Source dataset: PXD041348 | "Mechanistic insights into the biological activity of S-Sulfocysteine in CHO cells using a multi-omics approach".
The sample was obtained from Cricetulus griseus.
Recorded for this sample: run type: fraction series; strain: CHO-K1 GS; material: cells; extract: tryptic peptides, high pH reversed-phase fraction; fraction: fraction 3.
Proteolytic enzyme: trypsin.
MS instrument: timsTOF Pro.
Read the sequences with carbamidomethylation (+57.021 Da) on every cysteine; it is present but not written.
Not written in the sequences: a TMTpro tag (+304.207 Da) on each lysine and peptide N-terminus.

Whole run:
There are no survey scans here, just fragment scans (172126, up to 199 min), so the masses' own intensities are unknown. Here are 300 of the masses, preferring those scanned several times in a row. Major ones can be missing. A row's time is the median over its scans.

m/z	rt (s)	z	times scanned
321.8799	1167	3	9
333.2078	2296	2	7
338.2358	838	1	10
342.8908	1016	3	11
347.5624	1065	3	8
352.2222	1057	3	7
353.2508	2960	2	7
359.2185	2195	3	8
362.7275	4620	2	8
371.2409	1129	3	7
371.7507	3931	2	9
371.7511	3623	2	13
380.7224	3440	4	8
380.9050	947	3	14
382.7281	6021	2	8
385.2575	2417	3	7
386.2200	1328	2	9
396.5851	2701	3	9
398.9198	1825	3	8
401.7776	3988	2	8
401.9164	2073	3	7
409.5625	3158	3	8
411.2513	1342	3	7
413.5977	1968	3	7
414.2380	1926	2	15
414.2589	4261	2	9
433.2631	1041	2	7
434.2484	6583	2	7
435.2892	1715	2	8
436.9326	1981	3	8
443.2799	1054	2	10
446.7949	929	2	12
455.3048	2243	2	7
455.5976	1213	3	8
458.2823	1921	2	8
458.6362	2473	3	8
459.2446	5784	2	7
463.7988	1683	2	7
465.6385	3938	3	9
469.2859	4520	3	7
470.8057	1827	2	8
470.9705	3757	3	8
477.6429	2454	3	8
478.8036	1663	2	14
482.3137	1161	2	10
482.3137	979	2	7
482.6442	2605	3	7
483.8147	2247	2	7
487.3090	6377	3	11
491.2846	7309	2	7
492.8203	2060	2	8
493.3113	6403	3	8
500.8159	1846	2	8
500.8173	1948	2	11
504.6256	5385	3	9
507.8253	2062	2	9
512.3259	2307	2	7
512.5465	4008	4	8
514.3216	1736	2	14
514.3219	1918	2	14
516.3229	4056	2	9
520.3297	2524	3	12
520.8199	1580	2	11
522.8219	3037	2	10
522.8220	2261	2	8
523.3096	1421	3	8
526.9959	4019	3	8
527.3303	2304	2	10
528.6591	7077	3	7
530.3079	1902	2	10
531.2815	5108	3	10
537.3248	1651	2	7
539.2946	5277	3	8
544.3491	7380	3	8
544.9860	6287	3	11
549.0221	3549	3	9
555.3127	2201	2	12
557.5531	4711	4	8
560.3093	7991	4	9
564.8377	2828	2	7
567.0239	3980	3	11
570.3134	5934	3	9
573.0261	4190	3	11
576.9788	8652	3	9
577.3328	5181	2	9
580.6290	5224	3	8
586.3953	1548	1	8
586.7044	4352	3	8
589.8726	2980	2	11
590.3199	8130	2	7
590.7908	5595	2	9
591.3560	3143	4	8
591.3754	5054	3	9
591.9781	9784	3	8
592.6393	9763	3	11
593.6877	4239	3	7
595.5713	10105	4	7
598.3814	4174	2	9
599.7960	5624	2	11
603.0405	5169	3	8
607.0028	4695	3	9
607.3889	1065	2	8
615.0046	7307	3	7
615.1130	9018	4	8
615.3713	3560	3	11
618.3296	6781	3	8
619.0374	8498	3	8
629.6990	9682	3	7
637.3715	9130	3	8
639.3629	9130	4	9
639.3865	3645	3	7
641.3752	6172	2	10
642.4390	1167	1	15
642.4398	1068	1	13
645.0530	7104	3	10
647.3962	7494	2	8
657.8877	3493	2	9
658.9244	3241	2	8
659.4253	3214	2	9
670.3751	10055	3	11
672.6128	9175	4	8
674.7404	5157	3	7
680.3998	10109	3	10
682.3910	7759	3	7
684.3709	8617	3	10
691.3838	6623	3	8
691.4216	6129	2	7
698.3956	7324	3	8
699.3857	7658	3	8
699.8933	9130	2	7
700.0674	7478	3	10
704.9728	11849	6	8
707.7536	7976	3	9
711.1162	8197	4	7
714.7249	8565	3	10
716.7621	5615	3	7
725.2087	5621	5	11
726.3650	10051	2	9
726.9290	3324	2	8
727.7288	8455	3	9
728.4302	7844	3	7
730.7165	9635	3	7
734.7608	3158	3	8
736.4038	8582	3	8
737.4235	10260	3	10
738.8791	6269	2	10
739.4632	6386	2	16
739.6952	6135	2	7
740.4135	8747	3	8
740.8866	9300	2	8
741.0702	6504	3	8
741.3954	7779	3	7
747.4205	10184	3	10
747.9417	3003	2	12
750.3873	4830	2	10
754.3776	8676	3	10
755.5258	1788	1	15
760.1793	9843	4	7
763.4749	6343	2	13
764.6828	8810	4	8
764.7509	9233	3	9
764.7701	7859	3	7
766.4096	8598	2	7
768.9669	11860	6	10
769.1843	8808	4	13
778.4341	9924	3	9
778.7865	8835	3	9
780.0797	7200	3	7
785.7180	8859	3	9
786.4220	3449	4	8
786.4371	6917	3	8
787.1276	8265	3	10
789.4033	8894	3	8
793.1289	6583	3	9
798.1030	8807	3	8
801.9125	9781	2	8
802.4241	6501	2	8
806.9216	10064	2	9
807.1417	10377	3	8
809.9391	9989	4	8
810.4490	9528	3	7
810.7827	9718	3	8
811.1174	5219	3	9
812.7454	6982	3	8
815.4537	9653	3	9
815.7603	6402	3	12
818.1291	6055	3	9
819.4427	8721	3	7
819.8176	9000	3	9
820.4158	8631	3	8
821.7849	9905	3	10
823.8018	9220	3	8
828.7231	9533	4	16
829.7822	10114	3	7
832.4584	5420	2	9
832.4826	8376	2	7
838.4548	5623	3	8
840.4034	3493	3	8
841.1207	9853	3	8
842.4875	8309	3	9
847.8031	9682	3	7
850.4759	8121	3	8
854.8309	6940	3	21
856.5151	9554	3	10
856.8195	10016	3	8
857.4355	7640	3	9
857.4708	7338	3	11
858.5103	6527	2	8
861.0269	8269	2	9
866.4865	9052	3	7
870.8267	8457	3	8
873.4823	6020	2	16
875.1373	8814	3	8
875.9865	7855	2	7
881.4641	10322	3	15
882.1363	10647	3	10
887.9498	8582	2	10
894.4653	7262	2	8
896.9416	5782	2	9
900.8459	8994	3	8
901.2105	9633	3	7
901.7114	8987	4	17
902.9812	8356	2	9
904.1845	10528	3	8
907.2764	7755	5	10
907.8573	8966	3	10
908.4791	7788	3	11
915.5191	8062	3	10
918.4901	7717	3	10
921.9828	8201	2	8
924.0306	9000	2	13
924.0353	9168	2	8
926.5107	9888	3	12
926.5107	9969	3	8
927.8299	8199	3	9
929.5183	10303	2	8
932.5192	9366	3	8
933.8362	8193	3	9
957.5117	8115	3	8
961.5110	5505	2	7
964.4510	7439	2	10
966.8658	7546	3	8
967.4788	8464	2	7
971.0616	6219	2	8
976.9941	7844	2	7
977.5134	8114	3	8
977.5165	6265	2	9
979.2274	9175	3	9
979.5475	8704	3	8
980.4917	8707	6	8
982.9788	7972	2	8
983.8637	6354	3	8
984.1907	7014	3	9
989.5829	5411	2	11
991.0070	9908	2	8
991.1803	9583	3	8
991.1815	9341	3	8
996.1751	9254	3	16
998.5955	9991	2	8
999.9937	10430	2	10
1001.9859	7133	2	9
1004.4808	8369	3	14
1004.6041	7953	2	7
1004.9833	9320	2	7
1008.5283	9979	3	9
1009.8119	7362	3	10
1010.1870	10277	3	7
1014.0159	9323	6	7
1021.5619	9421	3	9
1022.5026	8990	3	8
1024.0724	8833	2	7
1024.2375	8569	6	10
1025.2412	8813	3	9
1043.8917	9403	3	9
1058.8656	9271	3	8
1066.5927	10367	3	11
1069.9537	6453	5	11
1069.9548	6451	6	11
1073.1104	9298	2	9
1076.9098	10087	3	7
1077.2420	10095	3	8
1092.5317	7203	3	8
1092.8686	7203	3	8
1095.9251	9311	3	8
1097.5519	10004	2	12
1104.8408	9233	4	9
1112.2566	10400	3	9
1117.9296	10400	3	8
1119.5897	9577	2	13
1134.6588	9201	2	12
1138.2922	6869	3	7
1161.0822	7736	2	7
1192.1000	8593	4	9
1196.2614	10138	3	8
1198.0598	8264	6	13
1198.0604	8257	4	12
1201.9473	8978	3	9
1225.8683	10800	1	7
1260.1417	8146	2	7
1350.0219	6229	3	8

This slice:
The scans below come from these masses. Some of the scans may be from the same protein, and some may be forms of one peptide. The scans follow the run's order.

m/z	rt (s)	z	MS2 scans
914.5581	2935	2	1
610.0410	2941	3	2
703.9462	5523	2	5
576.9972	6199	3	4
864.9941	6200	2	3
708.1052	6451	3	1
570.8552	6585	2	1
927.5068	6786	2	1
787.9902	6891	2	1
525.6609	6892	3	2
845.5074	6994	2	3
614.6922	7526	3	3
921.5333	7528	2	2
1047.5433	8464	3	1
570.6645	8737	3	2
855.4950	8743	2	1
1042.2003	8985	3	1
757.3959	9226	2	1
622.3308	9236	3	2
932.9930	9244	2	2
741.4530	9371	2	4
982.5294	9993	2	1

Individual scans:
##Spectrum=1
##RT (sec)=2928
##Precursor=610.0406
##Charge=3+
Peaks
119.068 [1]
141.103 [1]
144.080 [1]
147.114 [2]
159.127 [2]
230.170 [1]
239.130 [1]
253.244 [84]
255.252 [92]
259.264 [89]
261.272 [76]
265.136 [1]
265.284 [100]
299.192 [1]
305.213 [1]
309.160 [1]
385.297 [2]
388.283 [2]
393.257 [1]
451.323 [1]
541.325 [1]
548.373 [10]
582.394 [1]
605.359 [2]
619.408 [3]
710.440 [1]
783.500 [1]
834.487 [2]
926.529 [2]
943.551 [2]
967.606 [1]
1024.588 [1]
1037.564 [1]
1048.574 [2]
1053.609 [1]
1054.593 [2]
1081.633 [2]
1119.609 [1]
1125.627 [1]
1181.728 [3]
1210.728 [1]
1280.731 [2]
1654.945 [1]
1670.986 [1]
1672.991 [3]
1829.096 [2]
Annotated peaks:
m/z 451.32: y1
m/z 548.37: y2
m/z 619.41: y3
m/z 967.61: b3
m/z 1081.63: b4
m/z 541.33: b4++
m/z 605.36: b5++
m/z 1280.73: b6
m/z 305.21: whole tag
Candidate peptides:
- KETNQAPK, 90%

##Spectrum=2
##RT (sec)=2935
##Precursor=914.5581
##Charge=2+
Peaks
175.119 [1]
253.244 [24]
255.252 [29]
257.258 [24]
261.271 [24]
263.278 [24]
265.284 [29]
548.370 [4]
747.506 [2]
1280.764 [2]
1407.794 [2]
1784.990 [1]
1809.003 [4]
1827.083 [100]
Annotated peaks:
m/z 548.37: y2
m/z 1280.76: b6
Candidate peptides:
- KETNQAPK, 60%

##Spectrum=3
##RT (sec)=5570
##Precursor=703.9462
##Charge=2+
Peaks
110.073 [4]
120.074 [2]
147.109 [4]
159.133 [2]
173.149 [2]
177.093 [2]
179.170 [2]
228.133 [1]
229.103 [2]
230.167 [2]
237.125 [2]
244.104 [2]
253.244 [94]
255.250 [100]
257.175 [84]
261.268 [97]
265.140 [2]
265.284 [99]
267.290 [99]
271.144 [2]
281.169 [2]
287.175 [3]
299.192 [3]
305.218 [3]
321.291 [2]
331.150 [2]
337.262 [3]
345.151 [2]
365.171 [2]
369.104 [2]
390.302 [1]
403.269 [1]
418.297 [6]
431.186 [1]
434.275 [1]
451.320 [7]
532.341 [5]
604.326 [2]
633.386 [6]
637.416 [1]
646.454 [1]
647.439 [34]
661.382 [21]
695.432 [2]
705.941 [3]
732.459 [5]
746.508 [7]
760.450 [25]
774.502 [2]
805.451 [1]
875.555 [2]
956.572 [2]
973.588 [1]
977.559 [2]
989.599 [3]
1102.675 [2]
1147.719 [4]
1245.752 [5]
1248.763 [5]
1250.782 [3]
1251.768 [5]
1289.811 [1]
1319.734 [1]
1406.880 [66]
Annotated peaks:
m/z 451.32: y1
m/z 647.44: y3
m/z 746.51: y4
m/z 875.56: y5
m/z 989.60: y6
m/z 418.30: b1
m/z 532.34: b2
m/z 661.38: b3
m/z 760.45: b4
m/z 956.57: b6
m/z 390.30: a1
m/z 633.39: a3
m/z 732.46: a4
m/z 695.43: prec-NH3++
m/z 1406.88: prec
Candidate peptides:
- LNEVPVK, 50%

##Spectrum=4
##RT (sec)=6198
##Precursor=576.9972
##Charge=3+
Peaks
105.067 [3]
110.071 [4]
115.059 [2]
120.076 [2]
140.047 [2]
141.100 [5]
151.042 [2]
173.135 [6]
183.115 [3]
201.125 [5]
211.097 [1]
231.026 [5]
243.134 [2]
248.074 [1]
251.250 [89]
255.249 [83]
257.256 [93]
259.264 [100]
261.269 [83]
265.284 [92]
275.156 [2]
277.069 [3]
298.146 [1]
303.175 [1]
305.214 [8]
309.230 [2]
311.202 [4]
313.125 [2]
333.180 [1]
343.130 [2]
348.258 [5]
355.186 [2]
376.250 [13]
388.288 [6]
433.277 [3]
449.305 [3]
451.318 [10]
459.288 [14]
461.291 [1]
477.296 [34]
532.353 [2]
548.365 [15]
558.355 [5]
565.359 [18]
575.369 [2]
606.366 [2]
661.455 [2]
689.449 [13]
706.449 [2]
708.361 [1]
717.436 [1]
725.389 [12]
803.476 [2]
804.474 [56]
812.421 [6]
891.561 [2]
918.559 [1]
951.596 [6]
Annotated peaks:
m/z 451.32: y1
m/z 565.36: y2
m/z 725.39: y3
m/z 812.42: y4
m/z 376.25: b1
m/z 477.30: b2
m/z 689.45: b4
m/z 804.47: b5
m/z 708.36: y3-NH3
m/z 459.29: b2-H2O
m/z 558.36: b3-H2O
m/z 348.26: a1
m/z 449.31: a2
m/z 548.37: a3
m/z 661.46: a4
m/z 305.21: whole tag
Candidate peptides:
- ATVLDLSCNK, 99%

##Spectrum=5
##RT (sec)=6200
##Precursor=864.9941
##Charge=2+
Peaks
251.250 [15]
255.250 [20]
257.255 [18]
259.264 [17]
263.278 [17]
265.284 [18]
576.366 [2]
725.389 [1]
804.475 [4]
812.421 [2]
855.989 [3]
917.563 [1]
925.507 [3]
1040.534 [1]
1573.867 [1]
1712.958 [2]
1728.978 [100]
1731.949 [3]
The same neutral mass as scan 4, at another charge and at about the same time. Shared peaks include scan 4's b5, y3 and y4.
Annotated peaks:
m/z 725.39: y3
m/z 812.42: y4
m/z 925.51: y5
m/z 1040.53: y6
m/z 576.37: b3
m/z 804.48: b5
m/z 917.56: b6
m/z 855.99: prec-H2O++
m/z 1728.98: prec
Candidate peptides:
- ATVLDLSCNK, 90%

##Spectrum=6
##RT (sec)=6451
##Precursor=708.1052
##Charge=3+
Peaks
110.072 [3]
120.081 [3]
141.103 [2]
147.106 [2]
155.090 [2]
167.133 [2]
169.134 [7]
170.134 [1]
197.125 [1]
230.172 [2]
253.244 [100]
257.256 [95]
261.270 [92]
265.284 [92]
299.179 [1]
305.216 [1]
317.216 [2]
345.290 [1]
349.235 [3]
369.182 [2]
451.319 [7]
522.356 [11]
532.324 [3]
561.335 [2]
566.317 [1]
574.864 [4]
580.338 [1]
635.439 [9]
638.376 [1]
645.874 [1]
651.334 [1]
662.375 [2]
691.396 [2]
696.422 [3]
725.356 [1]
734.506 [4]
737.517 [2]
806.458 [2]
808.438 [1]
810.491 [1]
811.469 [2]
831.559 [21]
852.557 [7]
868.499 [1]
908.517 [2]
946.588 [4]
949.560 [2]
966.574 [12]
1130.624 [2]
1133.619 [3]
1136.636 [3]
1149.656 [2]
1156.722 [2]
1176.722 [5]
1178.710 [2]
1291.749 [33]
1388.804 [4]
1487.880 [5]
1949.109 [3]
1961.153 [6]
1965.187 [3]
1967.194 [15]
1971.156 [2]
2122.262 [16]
Annotated peaks:
m/z 451.32: y1
m/z 522.36: y2
m/z 635.44: y3
m/z 734.51: y4
m/z 831.56: y5
m/z 946.59: y6
m/z 1156.72: y8
m/z 737.52: b1
m/z 966.57: b3
m/z 532.32: b4++
m/z 1176.72: b5
m/z 1291.75: b6
m/z 1388.80: b7
m/z 1487.88: b8
m/z 949.56: b3-NH3
m/z 305.22: whole tag
Candidate peptides:
- KDNPLDPVLAK, 99%

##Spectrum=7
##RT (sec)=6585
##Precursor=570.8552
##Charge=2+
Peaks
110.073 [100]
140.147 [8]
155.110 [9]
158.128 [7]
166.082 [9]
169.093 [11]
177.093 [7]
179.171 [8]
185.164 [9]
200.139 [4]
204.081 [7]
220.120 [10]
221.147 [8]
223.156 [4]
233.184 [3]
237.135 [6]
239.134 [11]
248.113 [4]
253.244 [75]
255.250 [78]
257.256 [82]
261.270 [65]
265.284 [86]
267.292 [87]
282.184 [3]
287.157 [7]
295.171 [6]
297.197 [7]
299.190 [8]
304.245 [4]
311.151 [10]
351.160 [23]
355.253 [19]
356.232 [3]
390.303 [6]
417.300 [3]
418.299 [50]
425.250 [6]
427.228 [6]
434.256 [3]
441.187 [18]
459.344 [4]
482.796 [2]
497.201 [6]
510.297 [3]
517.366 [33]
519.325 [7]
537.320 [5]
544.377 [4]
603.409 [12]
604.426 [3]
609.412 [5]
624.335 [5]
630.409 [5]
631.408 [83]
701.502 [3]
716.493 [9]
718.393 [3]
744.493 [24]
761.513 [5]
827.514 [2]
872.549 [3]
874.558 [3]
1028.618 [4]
Annotated peaks:
m/z 510.30: y4
m/z 418.30: b1
m/z 517.37: b2
m/z 631.41: b3
m/z 744.49: b4
m/z 872.55: b5
m/z 390.30: a1
m/z 603.41: a3
m/z 716.49: a4
m/z 110.07: imm. H
Candidate peptides:
- LVNLQHL, 90%

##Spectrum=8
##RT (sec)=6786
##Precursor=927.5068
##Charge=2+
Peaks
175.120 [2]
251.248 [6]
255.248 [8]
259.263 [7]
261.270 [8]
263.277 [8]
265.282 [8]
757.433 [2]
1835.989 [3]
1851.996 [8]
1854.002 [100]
Annotated peaks:
m/z 175.12: y1
m/z 757.43: y7
m/z 1854.00: prec
Candidate peptides:
- SVNTIYDNAVQGLR, 60%

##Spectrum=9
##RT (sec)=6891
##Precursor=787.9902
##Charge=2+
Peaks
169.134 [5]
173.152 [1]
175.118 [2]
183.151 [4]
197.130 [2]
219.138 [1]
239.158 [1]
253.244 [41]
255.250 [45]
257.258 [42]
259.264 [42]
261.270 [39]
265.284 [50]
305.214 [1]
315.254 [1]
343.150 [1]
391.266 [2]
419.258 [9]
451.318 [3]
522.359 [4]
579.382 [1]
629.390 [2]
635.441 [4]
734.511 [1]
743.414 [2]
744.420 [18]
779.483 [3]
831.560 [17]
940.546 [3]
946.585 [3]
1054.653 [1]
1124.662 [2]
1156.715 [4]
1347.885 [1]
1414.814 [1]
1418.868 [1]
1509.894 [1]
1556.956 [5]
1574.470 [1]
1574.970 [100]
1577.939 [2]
Compared with scan 6, the neutral mass is about 547.33 Da lighter. The peaks in common include scan 6's y1, y2, y3, y4, y5, y6 and y8. Moved by the same mass: that scan's b5 to 629.39 (b3 here), b6 to 744.42 (b4 here), b8 to 940.55 (b6 here).
Annotated peaks:
m/z 451.32: y1
m/z 522.36: y2
m/z 635.44: y3
m/z 734.51: y4
m/z 831.56: y5
m/z 946.59: y6
m/z 1156.72: y8
m/z 419.26: b1
m/z 629.39: b3
m/z 744.42: b4
m/z 940.55: b6
m/z 1124.66: b8
m/z 391.27: a1
m/z 779.48: prec-NH3++
m/z 1574.97: prec
m/z 305.21: whole tag
Candidate peptides:
- NPLDPVLAK, 99%

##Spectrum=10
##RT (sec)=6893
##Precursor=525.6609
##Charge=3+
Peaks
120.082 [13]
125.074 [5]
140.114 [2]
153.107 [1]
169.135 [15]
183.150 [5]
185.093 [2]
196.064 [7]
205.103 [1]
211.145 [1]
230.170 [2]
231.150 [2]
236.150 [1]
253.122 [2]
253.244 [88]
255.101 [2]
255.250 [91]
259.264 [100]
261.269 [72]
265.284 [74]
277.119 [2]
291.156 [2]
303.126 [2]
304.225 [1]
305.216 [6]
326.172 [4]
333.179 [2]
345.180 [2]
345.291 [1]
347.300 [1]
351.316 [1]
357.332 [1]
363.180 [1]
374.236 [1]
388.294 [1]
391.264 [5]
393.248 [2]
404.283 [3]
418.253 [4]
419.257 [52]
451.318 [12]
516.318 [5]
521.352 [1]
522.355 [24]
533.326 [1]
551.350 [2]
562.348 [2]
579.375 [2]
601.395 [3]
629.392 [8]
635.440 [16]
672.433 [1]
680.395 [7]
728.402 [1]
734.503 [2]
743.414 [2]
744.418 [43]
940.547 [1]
The same neutral mass as scan 9, at another charge and at about the same time. Shared peaks include scan 9's b1, b3, b4, b6, y1, y2, y3 and y4.
Annotated peaks:
m/z 451.32: y1
m/z 522.36: y2
m/z 635.44: y3
m/z 734.50: y4
m/z 419.26: b1
m/z 629.39: b3
m/z 744.42: b4
m/z 940.55: b6
m/z 391.26: a1
m/z 601.40: a3
m/z 326.17: PLD internal
m/z 305.22: whole tag
Candidate peptides:
- NPLDPVLAK, 99%

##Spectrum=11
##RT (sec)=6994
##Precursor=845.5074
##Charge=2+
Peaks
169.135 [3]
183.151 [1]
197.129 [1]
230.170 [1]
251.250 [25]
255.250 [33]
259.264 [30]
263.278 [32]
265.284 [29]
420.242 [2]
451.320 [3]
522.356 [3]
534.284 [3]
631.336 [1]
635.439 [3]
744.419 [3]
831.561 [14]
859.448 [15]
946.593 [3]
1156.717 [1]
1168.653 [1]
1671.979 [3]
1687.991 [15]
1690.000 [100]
Relative to scan 9, this peptide measures about 115.03 Da heavier. Shared peaks include scan 9's y1, y2, y3, y5, y6 and y8. Shifted by that mass: scan 9's b1 to 534.28 (b2 here), b3 to 744.42 (b4 here), b4 to 859.45 (b5 here).
Annotated peaks:
m/z 451.32: y1
m/z 522.36: y2
m/z 635.44: y3
m/z 831.56: y5
m/z 946.59: y6
m/z 1156.72: y8
m/z 420.24: b1
m/z 534.28: b2
m/z 631.34: b3
m/z 744.42: b4
m/z 859.45: b5
m/z 1168.65: b8
m/z 1690.00: prec
Candidate peptides:
- DNPLDPVLAK, 99%

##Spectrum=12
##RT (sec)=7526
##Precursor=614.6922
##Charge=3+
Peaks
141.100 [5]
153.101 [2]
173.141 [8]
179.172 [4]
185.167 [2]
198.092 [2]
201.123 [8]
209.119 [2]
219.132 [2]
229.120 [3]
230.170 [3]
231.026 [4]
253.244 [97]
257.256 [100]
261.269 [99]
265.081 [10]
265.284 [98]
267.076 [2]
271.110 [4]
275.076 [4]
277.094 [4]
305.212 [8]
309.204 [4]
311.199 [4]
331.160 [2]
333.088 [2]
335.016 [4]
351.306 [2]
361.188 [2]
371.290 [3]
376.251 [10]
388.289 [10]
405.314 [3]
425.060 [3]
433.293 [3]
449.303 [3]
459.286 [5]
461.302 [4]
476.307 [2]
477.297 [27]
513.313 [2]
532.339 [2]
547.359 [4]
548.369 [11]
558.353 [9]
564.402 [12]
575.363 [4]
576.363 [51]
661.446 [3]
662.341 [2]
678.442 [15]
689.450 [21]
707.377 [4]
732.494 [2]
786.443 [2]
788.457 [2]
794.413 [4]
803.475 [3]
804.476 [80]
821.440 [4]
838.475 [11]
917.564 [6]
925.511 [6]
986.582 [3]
Compared with scan 5, this peptide measures about 113.08 Da heavier. Recurring here: that scan's b3, b5 and b6. Moved by the same mass: scan 5's y3 to 838.48 (y4 here), y4 to 925.51 (y5 here).
Annotated peaks:
m/z 564.40: y2
m/z 678.44: y3
m/z 838.48: y4
m/z 925.51: y5
m/z 376.25: b1
m/z 477.30: b2
m/z 576.36: b3
m/z 689.45: b4
m/z 804.48: b5
m/z 917.56: b6
m/z 821.44: y4-NH3
m/z 459.29: b2-H2O
m/z 558.35: b3-H2O
m/z 986.58: b7-H2O
m/z 449.30: a2
m/z 548.37: a3
m/z 707.38: CNK internal
m/z 794.41: SCNK internal
m/z 305.21: whole tag
Candidate peptides:
- ATVLDLSCNKL, 99%

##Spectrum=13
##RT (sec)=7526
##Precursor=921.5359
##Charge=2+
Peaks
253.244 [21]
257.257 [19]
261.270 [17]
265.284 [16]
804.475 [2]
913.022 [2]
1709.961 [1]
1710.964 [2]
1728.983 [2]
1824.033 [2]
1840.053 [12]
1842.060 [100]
Annotated peaks:
m/z 804.48: b5
m/z 1710.96: b10
m/z 913.02: prec-NH3++
m/z 1842.06: prec
Candidate peptides:
- ATVLDLSCNKL, 60%

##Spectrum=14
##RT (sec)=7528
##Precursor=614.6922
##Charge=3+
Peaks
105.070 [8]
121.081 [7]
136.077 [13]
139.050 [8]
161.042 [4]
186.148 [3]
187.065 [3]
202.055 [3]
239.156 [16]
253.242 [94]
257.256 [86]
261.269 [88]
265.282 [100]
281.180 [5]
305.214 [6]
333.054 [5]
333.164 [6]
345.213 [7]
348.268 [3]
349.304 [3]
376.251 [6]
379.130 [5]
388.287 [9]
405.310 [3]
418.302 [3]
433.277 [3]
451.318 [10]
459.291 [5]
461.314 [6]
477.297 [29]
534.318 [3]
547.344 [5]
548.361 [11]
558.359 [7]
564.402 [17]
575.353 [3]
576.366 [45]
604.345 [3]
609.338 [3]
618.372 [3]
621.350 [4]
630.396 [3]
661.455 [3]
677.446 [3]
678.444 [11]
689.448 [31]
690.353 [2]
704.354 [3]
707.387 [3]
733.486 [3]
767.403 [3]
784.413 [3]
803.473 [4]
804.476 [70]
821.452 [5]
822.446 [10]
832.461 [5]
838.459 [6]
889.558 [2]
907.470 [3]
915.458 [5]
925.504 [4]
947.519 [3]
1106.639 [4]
The same precursor as scan 12 and at about the same time. Shared peaks include scan 12's b1, b2, b3, b4, b5, y2, y3 and y5.
Annotated peaks:
m/z 564.40: y2
m/z 678.44: y3
m/z 925.50: y5
m/z 376.25: b1
m/z 477.30: b2
m/z 576.37: b3
m/z 689.45: b4
m/z 804.48: b5
m/z 821.45: y4-NH3
m/z 459.29: b2-H2O
m/z 558.36: b3-H2O
m/z 661.46: a4
m/z 305.21: whole tag
Candidate peptides:
- ATVLDLSCNKL, 99%

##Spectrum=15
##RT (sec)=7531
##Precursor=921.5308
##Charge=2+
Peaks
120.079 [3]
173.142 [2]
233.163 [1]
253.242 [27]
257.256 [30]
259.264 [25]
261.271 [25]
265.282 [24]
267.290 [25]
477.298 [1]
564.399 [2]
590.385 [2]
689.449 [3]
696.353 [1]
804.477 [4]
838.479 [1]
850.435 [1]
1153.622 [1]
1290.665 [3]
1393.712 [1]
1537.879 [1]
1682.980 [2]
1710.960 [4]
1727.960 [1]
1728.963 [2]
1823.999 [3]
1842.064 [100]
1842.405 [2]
The same neutral mass as scan 12, in a different charge state and at about the same time. The peaks in common include scan 12's b2, b4, b5, y2 and y4.
Annotated peaks:
m/z 564.40: y2
m/z 838.48: y4
m/z 1153.62: y7
m/z 477.30: b2
m/z 689.45: b4
m/z 804.48: b5
m/z 1710.96: b10
m/z 1682.98: a10
m/z 1842.06: prec
Candidate peptides:
- ATVLDLSCNKL, 90%

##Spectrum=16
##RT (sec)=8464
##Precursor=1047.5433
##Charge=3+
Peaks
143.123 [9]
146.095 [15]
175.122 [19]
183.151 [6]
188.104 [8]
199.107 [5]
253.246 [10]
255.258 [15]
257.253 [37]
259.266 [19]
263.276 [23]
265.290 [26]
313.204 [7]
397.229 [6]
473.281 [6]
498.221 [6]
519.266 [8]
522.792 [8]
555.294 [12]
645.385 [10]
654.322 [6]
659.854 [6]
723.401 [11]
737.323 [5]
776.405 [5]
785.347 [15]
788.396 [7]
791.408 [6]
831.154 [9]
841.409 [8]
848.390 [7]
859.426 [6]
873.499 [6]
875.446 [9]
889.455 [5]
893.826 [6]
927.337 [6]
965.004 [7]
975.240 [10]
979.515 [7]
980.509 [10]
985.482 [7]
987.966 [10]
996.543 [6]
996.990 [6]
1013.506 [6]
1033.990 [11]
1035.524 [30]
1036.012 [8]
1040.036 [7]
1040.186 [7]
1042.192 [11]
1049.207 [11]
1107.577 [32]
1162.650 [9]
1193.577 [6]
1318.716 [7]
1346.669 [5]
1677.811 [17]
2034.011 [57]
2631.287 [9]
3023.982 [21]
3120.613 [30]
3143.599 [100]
Annotated peaks:
m/z 175.12: y1
m/z 473.28: y4
m/z 1035.52: y9
m/z 2034.01: y18
m/z 723.40: b4
m/z 979.52: b6
m/z 1107.58: b7
m/z 1346.67: y12-NH3
Candidate peptides:
- M[Oxidation]TGLQQQPLCNSVNTIYDNAVQGLR, 90%

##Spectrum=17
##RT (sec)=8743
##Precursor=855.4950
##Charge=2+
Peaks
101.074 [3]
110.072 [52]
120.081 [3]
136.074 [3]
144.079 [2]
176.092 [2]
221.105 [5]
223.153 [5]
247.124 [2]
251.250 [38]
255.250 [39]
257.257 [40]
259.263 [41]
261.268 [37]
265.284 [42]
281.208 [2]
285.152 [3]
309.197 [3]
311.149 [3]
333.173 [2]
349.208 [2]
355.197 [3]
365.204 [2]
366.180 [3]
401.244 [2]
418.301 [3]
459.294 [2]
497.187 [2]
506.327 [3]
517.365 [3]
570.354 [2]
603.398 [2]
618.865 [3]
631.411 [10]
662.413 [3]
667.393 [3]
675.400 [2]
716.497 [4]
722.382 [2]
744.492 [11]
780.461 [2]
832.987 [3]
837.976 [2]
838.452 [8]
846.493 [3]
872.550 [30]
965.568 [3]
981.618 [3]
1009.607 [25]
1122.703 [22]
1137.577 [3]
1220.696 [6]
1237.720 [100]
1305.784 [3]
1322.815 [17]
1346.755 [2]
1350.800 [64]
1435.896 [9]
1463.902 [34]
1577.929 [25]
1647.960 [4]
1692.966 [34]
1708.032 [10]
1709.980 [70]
Relative to scan 7, the neutral mass is about 569.28 Da heavier. Recurring here: that scan's b1, b2, b3, b4 and b5.
Annotated peaks:
m/z 838.45: y7
m/z 418.30: b1
m/z 517.37: b2
m/z 631.41: b3
m/z 744.49: b4
m/z 872.55: b5
m/z 1009.61: b6
m/z 1122.70: b7
m/z 1237.72: b8
m/z 1350.80: b9
m/z 1463.90: b10
m/z 1577.93: b11
m/z 1220.70: b8-NH3
m/z 667.39: b9-NH3++
m/z 780.46: b11-H2O++
m/z 716.50: a4
m/z 981.62: a6
m/z 1322.82: a9
m/z 1435.90: a10
m/z 846.49: prec-H2O++
m/z 1709.98: prec
m/z 110.07: imm. H
Candidate peptides:
- LVNLQHLDLLNN, 99%

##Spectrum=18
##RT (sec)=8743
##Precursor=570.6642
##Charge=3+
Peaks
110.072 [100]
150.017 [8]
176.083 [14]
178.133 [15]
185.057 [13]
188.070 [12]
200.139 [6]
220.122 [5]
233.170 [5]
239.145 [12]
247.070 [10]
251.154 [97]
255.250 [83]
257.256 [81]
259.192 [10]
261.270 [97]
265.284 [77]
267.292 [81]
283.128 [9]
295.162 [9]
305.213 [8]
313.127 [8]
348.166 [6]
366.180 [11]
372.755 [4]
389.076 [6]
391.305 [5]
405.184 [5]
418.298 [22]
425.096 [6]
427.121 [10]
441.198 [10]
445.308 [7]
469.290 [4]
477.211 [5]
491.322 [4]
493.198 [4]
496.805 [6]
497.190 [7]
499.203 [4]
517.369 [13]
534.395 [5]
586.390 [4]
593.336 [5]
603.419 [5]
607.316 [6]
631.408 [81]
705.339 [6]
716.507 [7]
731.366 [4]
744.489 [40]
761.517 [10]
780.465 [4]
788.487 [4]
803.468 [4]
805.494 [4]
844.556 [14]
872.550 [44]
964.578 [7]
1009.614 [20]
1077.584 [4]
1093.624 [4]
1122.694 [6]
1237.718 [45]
The same neutral mass as scan 17, in a different charge state and at about the same time. Shared peaks include that scan's b1, b2, b3, b4, b5, b6, b7 and b8.
Annotated peaks:
m/z 418.30: b1
m/z 517.37: b2
m/z 631.41: b3
m/z 744.49: b4
m/z 872.55: b5
m/z 1009.61: b6
m/z 1122.69: b7
m/z 1237.72: b8
m/z 780.47: b11-H2O++
m/z 603.42: a3
m/z 844.56: a5
m/z 110.07: imm. H
m/z 305.21: whole tag
Candidate peptides:
- LVNLQHLDLLNN, 99%

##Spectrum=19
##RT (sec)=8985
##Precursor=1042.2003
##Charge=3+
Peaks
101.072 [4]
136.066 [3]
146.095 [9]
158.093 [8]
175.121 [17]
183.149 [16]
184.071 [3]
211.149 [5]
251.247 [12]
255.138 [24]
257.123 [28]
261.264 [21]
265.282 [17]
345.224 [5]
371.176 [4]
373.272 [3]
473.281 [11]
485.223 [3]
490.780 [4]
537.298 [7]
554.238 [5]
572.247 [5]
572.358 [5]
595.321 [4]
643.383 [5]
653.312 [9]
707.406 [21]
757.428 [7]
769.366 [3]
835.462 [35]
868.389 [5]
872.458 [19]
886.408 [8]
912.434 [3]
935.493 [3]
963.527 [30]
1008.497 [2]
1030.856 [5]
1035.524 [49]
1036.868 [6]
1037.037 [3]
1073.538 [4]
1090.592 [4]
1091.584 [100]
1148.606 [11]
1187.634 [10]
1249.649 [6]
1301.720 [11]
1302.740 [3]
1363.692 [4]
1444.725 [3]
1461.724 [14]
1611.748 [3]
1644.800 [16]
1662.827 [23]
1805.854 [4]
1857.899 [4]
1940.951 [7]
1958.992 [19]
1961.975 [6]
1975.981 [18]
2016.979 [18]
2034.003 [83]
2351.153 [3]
Against scan 16, this peptide measures about 16.03 Da lighter. Recurring here: that scan's y1, y4, y9 and y18.
Annotated peaks:
m/z 175.12: y1
m/z 345.22: y3
m/z 473.28: y4
m/z 572.36: y5
m/z 643.38: y6
m/z 757.43: y7
m/z 872.46: y8
m/z 1035.52: y9
m/z 1148.61: y10
m/z 1249.65: y11
m/z 1363.69: y12
m/z 912.43: y16++
m/z 2034.00: y18
m/z 537.30: b2
m/z 707.41: b4
m/z 835.46: b5
m/z 963.53: b6
m/z 1091.58: b7
m/z 1301.72: b9
m/z 1662.83: b12
m/z 158.09: y1-NH3
m/z 1805.85: y16-H2O
m/z 2016.98: y18-NH3
m/z 1008.50: y18-H2O++
m/z 1444.73: b10-NH3
m/z 1644.80: b12-H2O
m/z 1857.90: b14-H2O
m/z 1958.99: b15-H2O
m/z 2351.15: b18-NH3
m/z 257.12: QQ internal
m/z 371.18: PLC internal
m/z 572.25: PLCNS internal
m/z 101.07: imm. Q
Candidate peptides:
- MTGLQQQPLCNSVNTIYDNAVQGLR, 99%

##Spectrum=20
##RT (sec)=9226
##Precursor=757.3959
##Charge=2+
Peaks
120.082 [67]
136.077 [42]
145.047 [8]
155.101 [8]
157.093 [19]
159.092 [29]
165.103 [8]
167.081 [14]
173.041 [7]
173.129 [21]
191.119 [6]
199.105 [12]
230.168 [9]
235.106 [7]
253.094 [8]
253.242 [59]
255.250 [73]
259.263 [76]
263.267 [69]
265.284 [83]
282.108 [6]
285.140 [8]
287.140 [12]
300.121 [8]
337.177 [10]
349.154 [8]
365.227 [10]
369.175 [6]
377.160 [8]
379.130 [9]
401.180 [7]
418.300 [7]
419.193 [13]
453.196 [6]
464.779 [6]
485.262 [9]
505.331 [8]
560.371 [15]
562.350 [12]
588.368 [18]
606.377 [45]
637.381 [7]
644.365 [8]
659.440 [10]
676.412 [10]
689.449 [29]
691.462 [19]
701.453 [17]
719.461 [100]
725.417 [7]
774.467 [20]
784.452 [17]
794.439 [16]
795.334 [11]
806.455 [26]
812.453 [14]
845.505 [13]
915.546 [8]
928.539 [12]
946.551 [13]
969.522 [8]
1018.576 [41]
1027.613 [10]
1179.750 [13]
Annotated peaks:
m/z 349.15: y3
m/z 795.33: y7
m/z 418.30: b1
m/z 505.33: b2
m/z 606.38: b3
m/z 719.46: b4
m/z 1018.58: b7
m/z 588.37: b3-H2O
m/z 701.45: b4-H2O
m/z 282.11: PSD-H2O internal
m/z 300.12: PSD internal
m/z 120.08: imm. F
Candidate peptides:
- LSTLPSDFCGL, 99%

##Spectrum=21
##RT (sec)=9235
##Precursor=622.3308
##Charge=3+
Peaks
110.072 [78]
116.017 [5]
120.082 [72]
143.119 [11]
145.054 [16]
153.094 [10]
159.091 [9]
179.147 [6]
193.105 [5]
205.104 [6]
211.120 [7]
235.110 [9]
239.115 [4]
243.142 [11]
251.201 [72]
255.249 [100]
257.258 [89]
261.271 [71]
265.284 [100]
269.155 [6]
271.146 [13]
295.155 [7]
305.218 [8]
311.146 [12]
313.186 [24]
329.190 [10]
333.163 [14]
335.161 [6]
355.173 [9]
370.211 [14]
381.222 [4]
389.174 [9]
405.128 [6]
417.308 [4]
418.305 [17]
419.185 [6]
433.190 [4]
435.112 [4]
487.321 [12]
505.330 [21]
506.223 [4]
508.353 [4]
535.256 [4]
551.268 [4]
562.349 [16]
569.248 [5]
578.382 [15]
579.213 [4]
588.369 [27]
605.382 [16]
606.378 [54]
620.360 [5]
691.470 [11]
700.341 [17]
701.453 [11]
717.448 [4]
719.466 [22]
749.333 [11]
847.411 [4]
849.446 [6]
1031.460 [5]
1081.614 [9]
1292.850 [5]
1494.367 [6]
Relative to scan 20, this peptide measures about 351.19 Da heavier. Recurring here: that scan's b1, b2, b3 and b4. Moved by the same mass: scan 20's y3 to 700.34 (y6 here).
Annotated peaks:
m/z 370.21: y3
m/z 700.34: y6
m/z 847.41: y7
m/z 418.31: b1
m/z 505.33: b2
m/z 606.38: b3
m/z 719.47: b4
m/z 1031.46: y9-H2O
m/z 487.32: b2-H2O
m/z 588.37: b3-H2O
m/z 701.45: b4-H2O
m/z 578.38: a3
m/z 691.47: a4
m/z 110.07: imm. H
m/z 120.08: imm. F
Candidate peptides:
- LSTLPSDFCGLTHL, 99%

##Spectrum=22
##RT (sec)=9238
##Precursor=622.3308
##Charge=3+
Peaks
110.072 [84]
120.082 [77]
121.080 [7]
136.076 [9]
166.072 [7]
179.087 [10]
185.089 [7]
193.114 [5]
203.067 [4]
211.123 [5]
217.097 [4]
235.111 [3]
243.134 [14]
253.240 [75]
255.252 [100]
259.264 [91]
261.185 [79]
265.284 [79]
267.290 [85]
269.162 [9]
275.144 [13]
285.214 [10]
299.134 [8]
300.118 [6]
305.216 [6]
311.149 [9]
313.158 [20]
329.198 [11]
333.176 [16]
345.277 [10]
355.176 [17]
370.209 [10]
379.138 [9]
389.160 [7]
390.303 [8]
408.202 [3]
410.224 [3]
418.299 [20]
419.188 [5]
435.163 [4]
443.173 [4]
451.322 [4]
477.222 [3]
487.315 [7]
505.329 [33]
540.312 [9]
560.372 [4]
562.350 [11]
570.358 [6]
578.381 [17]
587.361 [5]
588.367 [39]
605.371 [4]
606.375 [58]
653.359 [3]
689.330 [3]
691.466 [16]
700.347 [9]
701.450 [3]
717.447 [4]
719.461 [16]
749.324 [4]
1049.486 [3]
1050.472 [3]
The same precursor as scan 21 and at about the same time. The peaks in common include that scan's b1, b2, b3, b4, y3 and y6.
Annotated peaks:
m/z 269.16: y2
m/z 370.21: y3
m/z 540.31: y5
m/z 700.35: y6
m/z 1049.49: y9
m/z 418.30: b1
m/z 505.33: b2
m/z 606.38: b3
m/z 719.46: b4
m/z 487.32: b2-H2O
m/z 588.37: b3-H2O
m/z 701.45: b4-H2O
m/z 390.30: a1
m/z 578.38: a3
m/z 691.47: a4
m/z 300.12: PSD internal
m/z 110.07: imm. H
m/z 120.08: imm. F
m/z 305.22: whole tag
Candidate peptides:
- LSTLPSDFCGLTHL, 99%

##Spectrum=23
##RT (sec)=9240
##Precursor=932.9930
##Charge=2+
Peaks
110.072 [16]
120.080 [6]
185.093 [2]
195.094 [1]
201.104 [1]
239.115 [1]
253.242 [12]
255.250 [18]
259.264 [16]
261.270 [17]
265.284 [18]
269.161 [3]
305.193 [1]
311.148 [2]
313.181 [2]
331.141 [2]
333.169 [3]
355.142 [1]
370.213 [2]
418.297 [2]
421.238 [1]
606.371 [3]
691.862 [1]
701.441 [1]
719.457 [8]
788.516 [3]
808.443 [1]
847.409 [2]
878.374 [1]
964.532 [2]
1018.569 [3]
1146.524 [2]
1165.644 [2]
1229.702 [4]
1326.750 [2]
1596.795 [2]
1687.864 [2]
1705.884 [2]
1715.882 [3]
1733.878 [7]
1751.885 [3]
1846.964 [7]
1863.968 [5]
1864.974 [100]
The same neutral mass as scan 21, at another charge and at about the same time. Recurring here: scan 21's b1, b3, b4, y3 and y7.
Annotated peaks:
m/z 269.16: y2
m/z 370.21: y3
m/z 847.41: y7
m/z 1146.52: y10
m/z 418.30: b1
m/z 606.37: b3
m/z 719.46: b4
m/z 1018.57: b7
m/z 1165.64: b8
m/z 1596.80: b12
m/z 1733.88: b13
m/z 701.44: b4-H2O
m/z 1715.88: b13-H2O
m/z 1705.88: a13
m/z 1864.97: prec
m/z 331.14: CGL internal
m/z 110.07: imm. H
m/z 120.08: imm. F
Candidate peptides:
- LSTLPSDFCGLTHL, 99%

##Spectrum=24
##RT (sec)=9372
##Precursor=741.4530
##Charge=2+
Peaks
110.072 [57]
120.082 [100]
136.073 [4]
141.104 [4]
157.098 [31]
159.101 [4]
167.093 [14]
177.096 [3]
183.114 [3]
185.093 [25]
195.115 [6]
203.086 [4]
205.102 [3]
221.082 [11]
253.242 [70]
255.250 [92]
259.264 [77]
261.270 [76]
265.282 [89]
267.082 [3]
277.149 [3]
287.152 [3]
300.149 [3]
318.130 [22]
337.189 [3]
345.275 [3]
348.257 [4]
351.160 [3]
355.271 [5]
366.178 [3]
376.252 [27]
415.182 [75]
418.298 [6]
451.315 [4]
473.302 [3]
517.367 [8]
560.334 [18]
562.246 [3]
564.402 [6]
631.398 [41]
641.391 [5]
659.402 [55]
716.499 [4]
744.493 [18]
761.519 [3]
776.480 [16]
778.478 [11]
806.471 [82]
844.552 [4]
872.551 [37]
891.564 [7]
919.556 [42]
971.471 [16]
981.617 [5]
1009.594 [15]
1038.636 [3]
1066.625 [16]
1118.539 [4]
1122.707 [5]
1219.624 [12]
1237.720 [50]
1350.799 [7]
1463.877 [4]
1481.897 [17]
Compared with scan 18, this peptide measures about 228.08 Da lighter. Recurring here: scan 18's b1, b2, b3, b4, b5, b6, b7 and b8.
Annotated peaks:
m/z 473.30: y4
m/z 418.30: b1
m/z 517.37: b2
m/z 631.40: b3
m/z 744.49: b4
m/z 872.55: b5
m/z 1009.59: b6
m/z 1122.71: b7
m/z 1237.72: b8
m/z 1350.80: b9
m/z 716.50: a4
m/z 844.55: a5
m/z 981.62: a6
m/z 1481.90: prec
m/z 110.07: imm. H
Candidate peptides:
- LVNLQHLDLL, 99%

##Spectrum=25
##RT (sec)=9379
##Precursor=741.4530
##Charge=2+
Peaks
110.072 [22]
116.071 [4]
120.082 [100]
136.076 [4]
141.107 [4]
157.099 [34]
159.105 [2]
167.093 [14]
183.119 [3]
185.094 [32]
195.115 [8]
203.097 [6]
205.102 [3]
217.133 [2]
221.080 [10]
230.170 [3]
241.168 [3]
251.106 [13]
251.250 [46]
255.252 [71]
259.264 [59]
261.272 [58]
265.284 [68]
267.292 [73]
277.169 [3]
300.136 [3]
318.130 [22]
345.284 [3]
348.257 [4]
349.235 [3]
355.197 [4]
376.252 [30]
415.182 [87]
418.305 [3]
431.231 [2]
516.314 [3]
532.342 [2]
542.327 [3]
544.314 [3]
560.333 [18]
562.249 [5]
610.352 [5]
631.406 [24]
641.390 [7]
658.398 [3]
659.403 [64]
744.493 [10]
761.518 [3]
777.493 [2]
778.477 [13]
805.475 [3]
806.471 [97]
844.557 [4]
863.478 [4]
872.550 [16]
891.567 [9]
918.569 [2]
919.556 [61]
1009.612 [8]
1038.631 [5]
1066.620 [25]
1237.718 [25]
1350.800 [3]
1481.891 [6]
The same precursor as scan 24 and at about the same time. Shared peaks include scan 24's b3, b4, b5, b6, b8 and b9.
Annotated peaks:
m/z 610.35: y5
m/z 631.41: b3
m/z 744.49: b4
m/z 872.55: b5
m/z 1009.61: b6
m/z 1237.72: b8
m/z 1350.80: b9
m/z 844.56: a5
m/z 1481.89: prec
m/z 110.07: imm. H
Candidate peptides:
- LVNLQHLDLL, 75%

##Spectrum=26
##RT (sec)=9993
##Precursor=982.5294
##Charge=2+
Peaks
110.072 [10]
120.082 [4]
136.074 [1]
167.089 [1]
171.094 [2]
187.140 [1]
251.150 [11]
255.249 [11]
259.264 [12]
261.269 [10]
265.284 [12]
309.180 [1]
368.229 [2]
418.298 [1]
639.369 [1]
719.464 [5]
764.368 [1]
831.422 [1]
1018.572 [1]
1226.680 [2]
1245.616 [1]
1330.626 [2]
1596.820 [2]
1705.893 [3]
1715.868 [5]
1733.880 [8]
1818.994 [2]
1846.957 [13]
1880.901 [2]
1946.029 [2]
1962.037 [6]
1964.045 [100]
Against scan 23, this peptide measures about 99.07 Da heavier. Recurring here: scan 23's b1, b4, b7, b12 and b13. Shifted by that mass: that scan's y2 to 368.23 (y3 here).
Annotated peaks:
m/z 368.23: y3
m/z 418.30: b1
m/z 719.46: b4
m/z 1018.57: b7
m/z 1596.82: b12
m/z 1733.88: b13
m/z 1846.96: b14
m/z 1715.87: b13-H2O
m/z 1705.89: a13
m/z 1964.05: prec
m/z 110.07: imm. H
m/z 120.08: imm. F
Candidate peptides:
- LSTLPSDFCGLTHLV, 85%

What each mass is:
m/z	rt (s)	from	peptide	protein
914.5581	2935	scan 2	KETNQAPK (uncertain)	Lrrc59, if the peptide is right
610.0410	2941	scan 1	KETNQAPK	Lrrc59
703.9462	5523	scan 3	LNEVPVK (uncertain)	Lrrc59, if the peptide is right
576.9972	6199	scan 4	ATVLDLSCNK	Lrrc59
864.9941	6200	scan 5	ATVLDLSCNK	Lrrc59
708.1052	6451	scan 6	KDNPLDPVLAK	Lrrc59
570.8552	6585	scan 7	LVNLQHL	Lrrc59
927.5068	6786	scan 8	SVNTIYDNAVQGLR (uncertain)	Lrrc59, if the peptide is right
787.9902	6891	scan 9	NPLDPVLAK	Lrrc59
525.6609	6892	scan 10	NPLDPVLAK	Lrrc59
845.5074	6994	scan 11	DNPLDPVLAK	Lrrc59
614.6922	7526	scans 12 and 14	ATVLDLSCNKL	Lrrc59
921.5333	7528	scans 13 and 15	ATVLDLSCNKL	Lrrc59
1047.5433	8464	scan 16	M[Oxidation]TGLQQQPLCNSVNTIYDNAVQGLR	Lrrc59
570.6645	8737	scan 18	LVNLQHLDLLNN	Lrrc59
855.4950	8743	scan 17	LVNLQHLDLLNN	Lrrc59
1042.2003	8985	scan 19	MTGLQQQPLCNSVNTIYDNAVQGLR	Lrrc59
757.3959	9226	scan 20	LSTLPSDFCGL	Lrrc59
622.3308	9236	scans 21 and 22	LSTLPSDFCGLTHL	Lrrc59
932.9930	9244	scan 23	LSTLPSDFCGLTHL	Lrrc59
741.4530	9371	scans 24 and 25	LVNLQHLDLL	Lrrc59
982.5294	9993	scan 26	LSTLPSDFCGLTHLV	Lrrc59

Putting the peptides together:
- Scans 1, 4, 5, 6, 7, 9, 10, 11, 12, 14, 15, 16, 17, 18, 19, 20, 21, 22, 23, 24 and 26: 13 peptides of Leucine-rich repeat-containing protein 59 (Lrrc59, A0A3L7HDV9). These scans cover residues 41-65, 84-95, 116-126, 219-226 and 268-292 of its 307 residues. Scans 2, 3, 8, 13 and 25 may belong here too.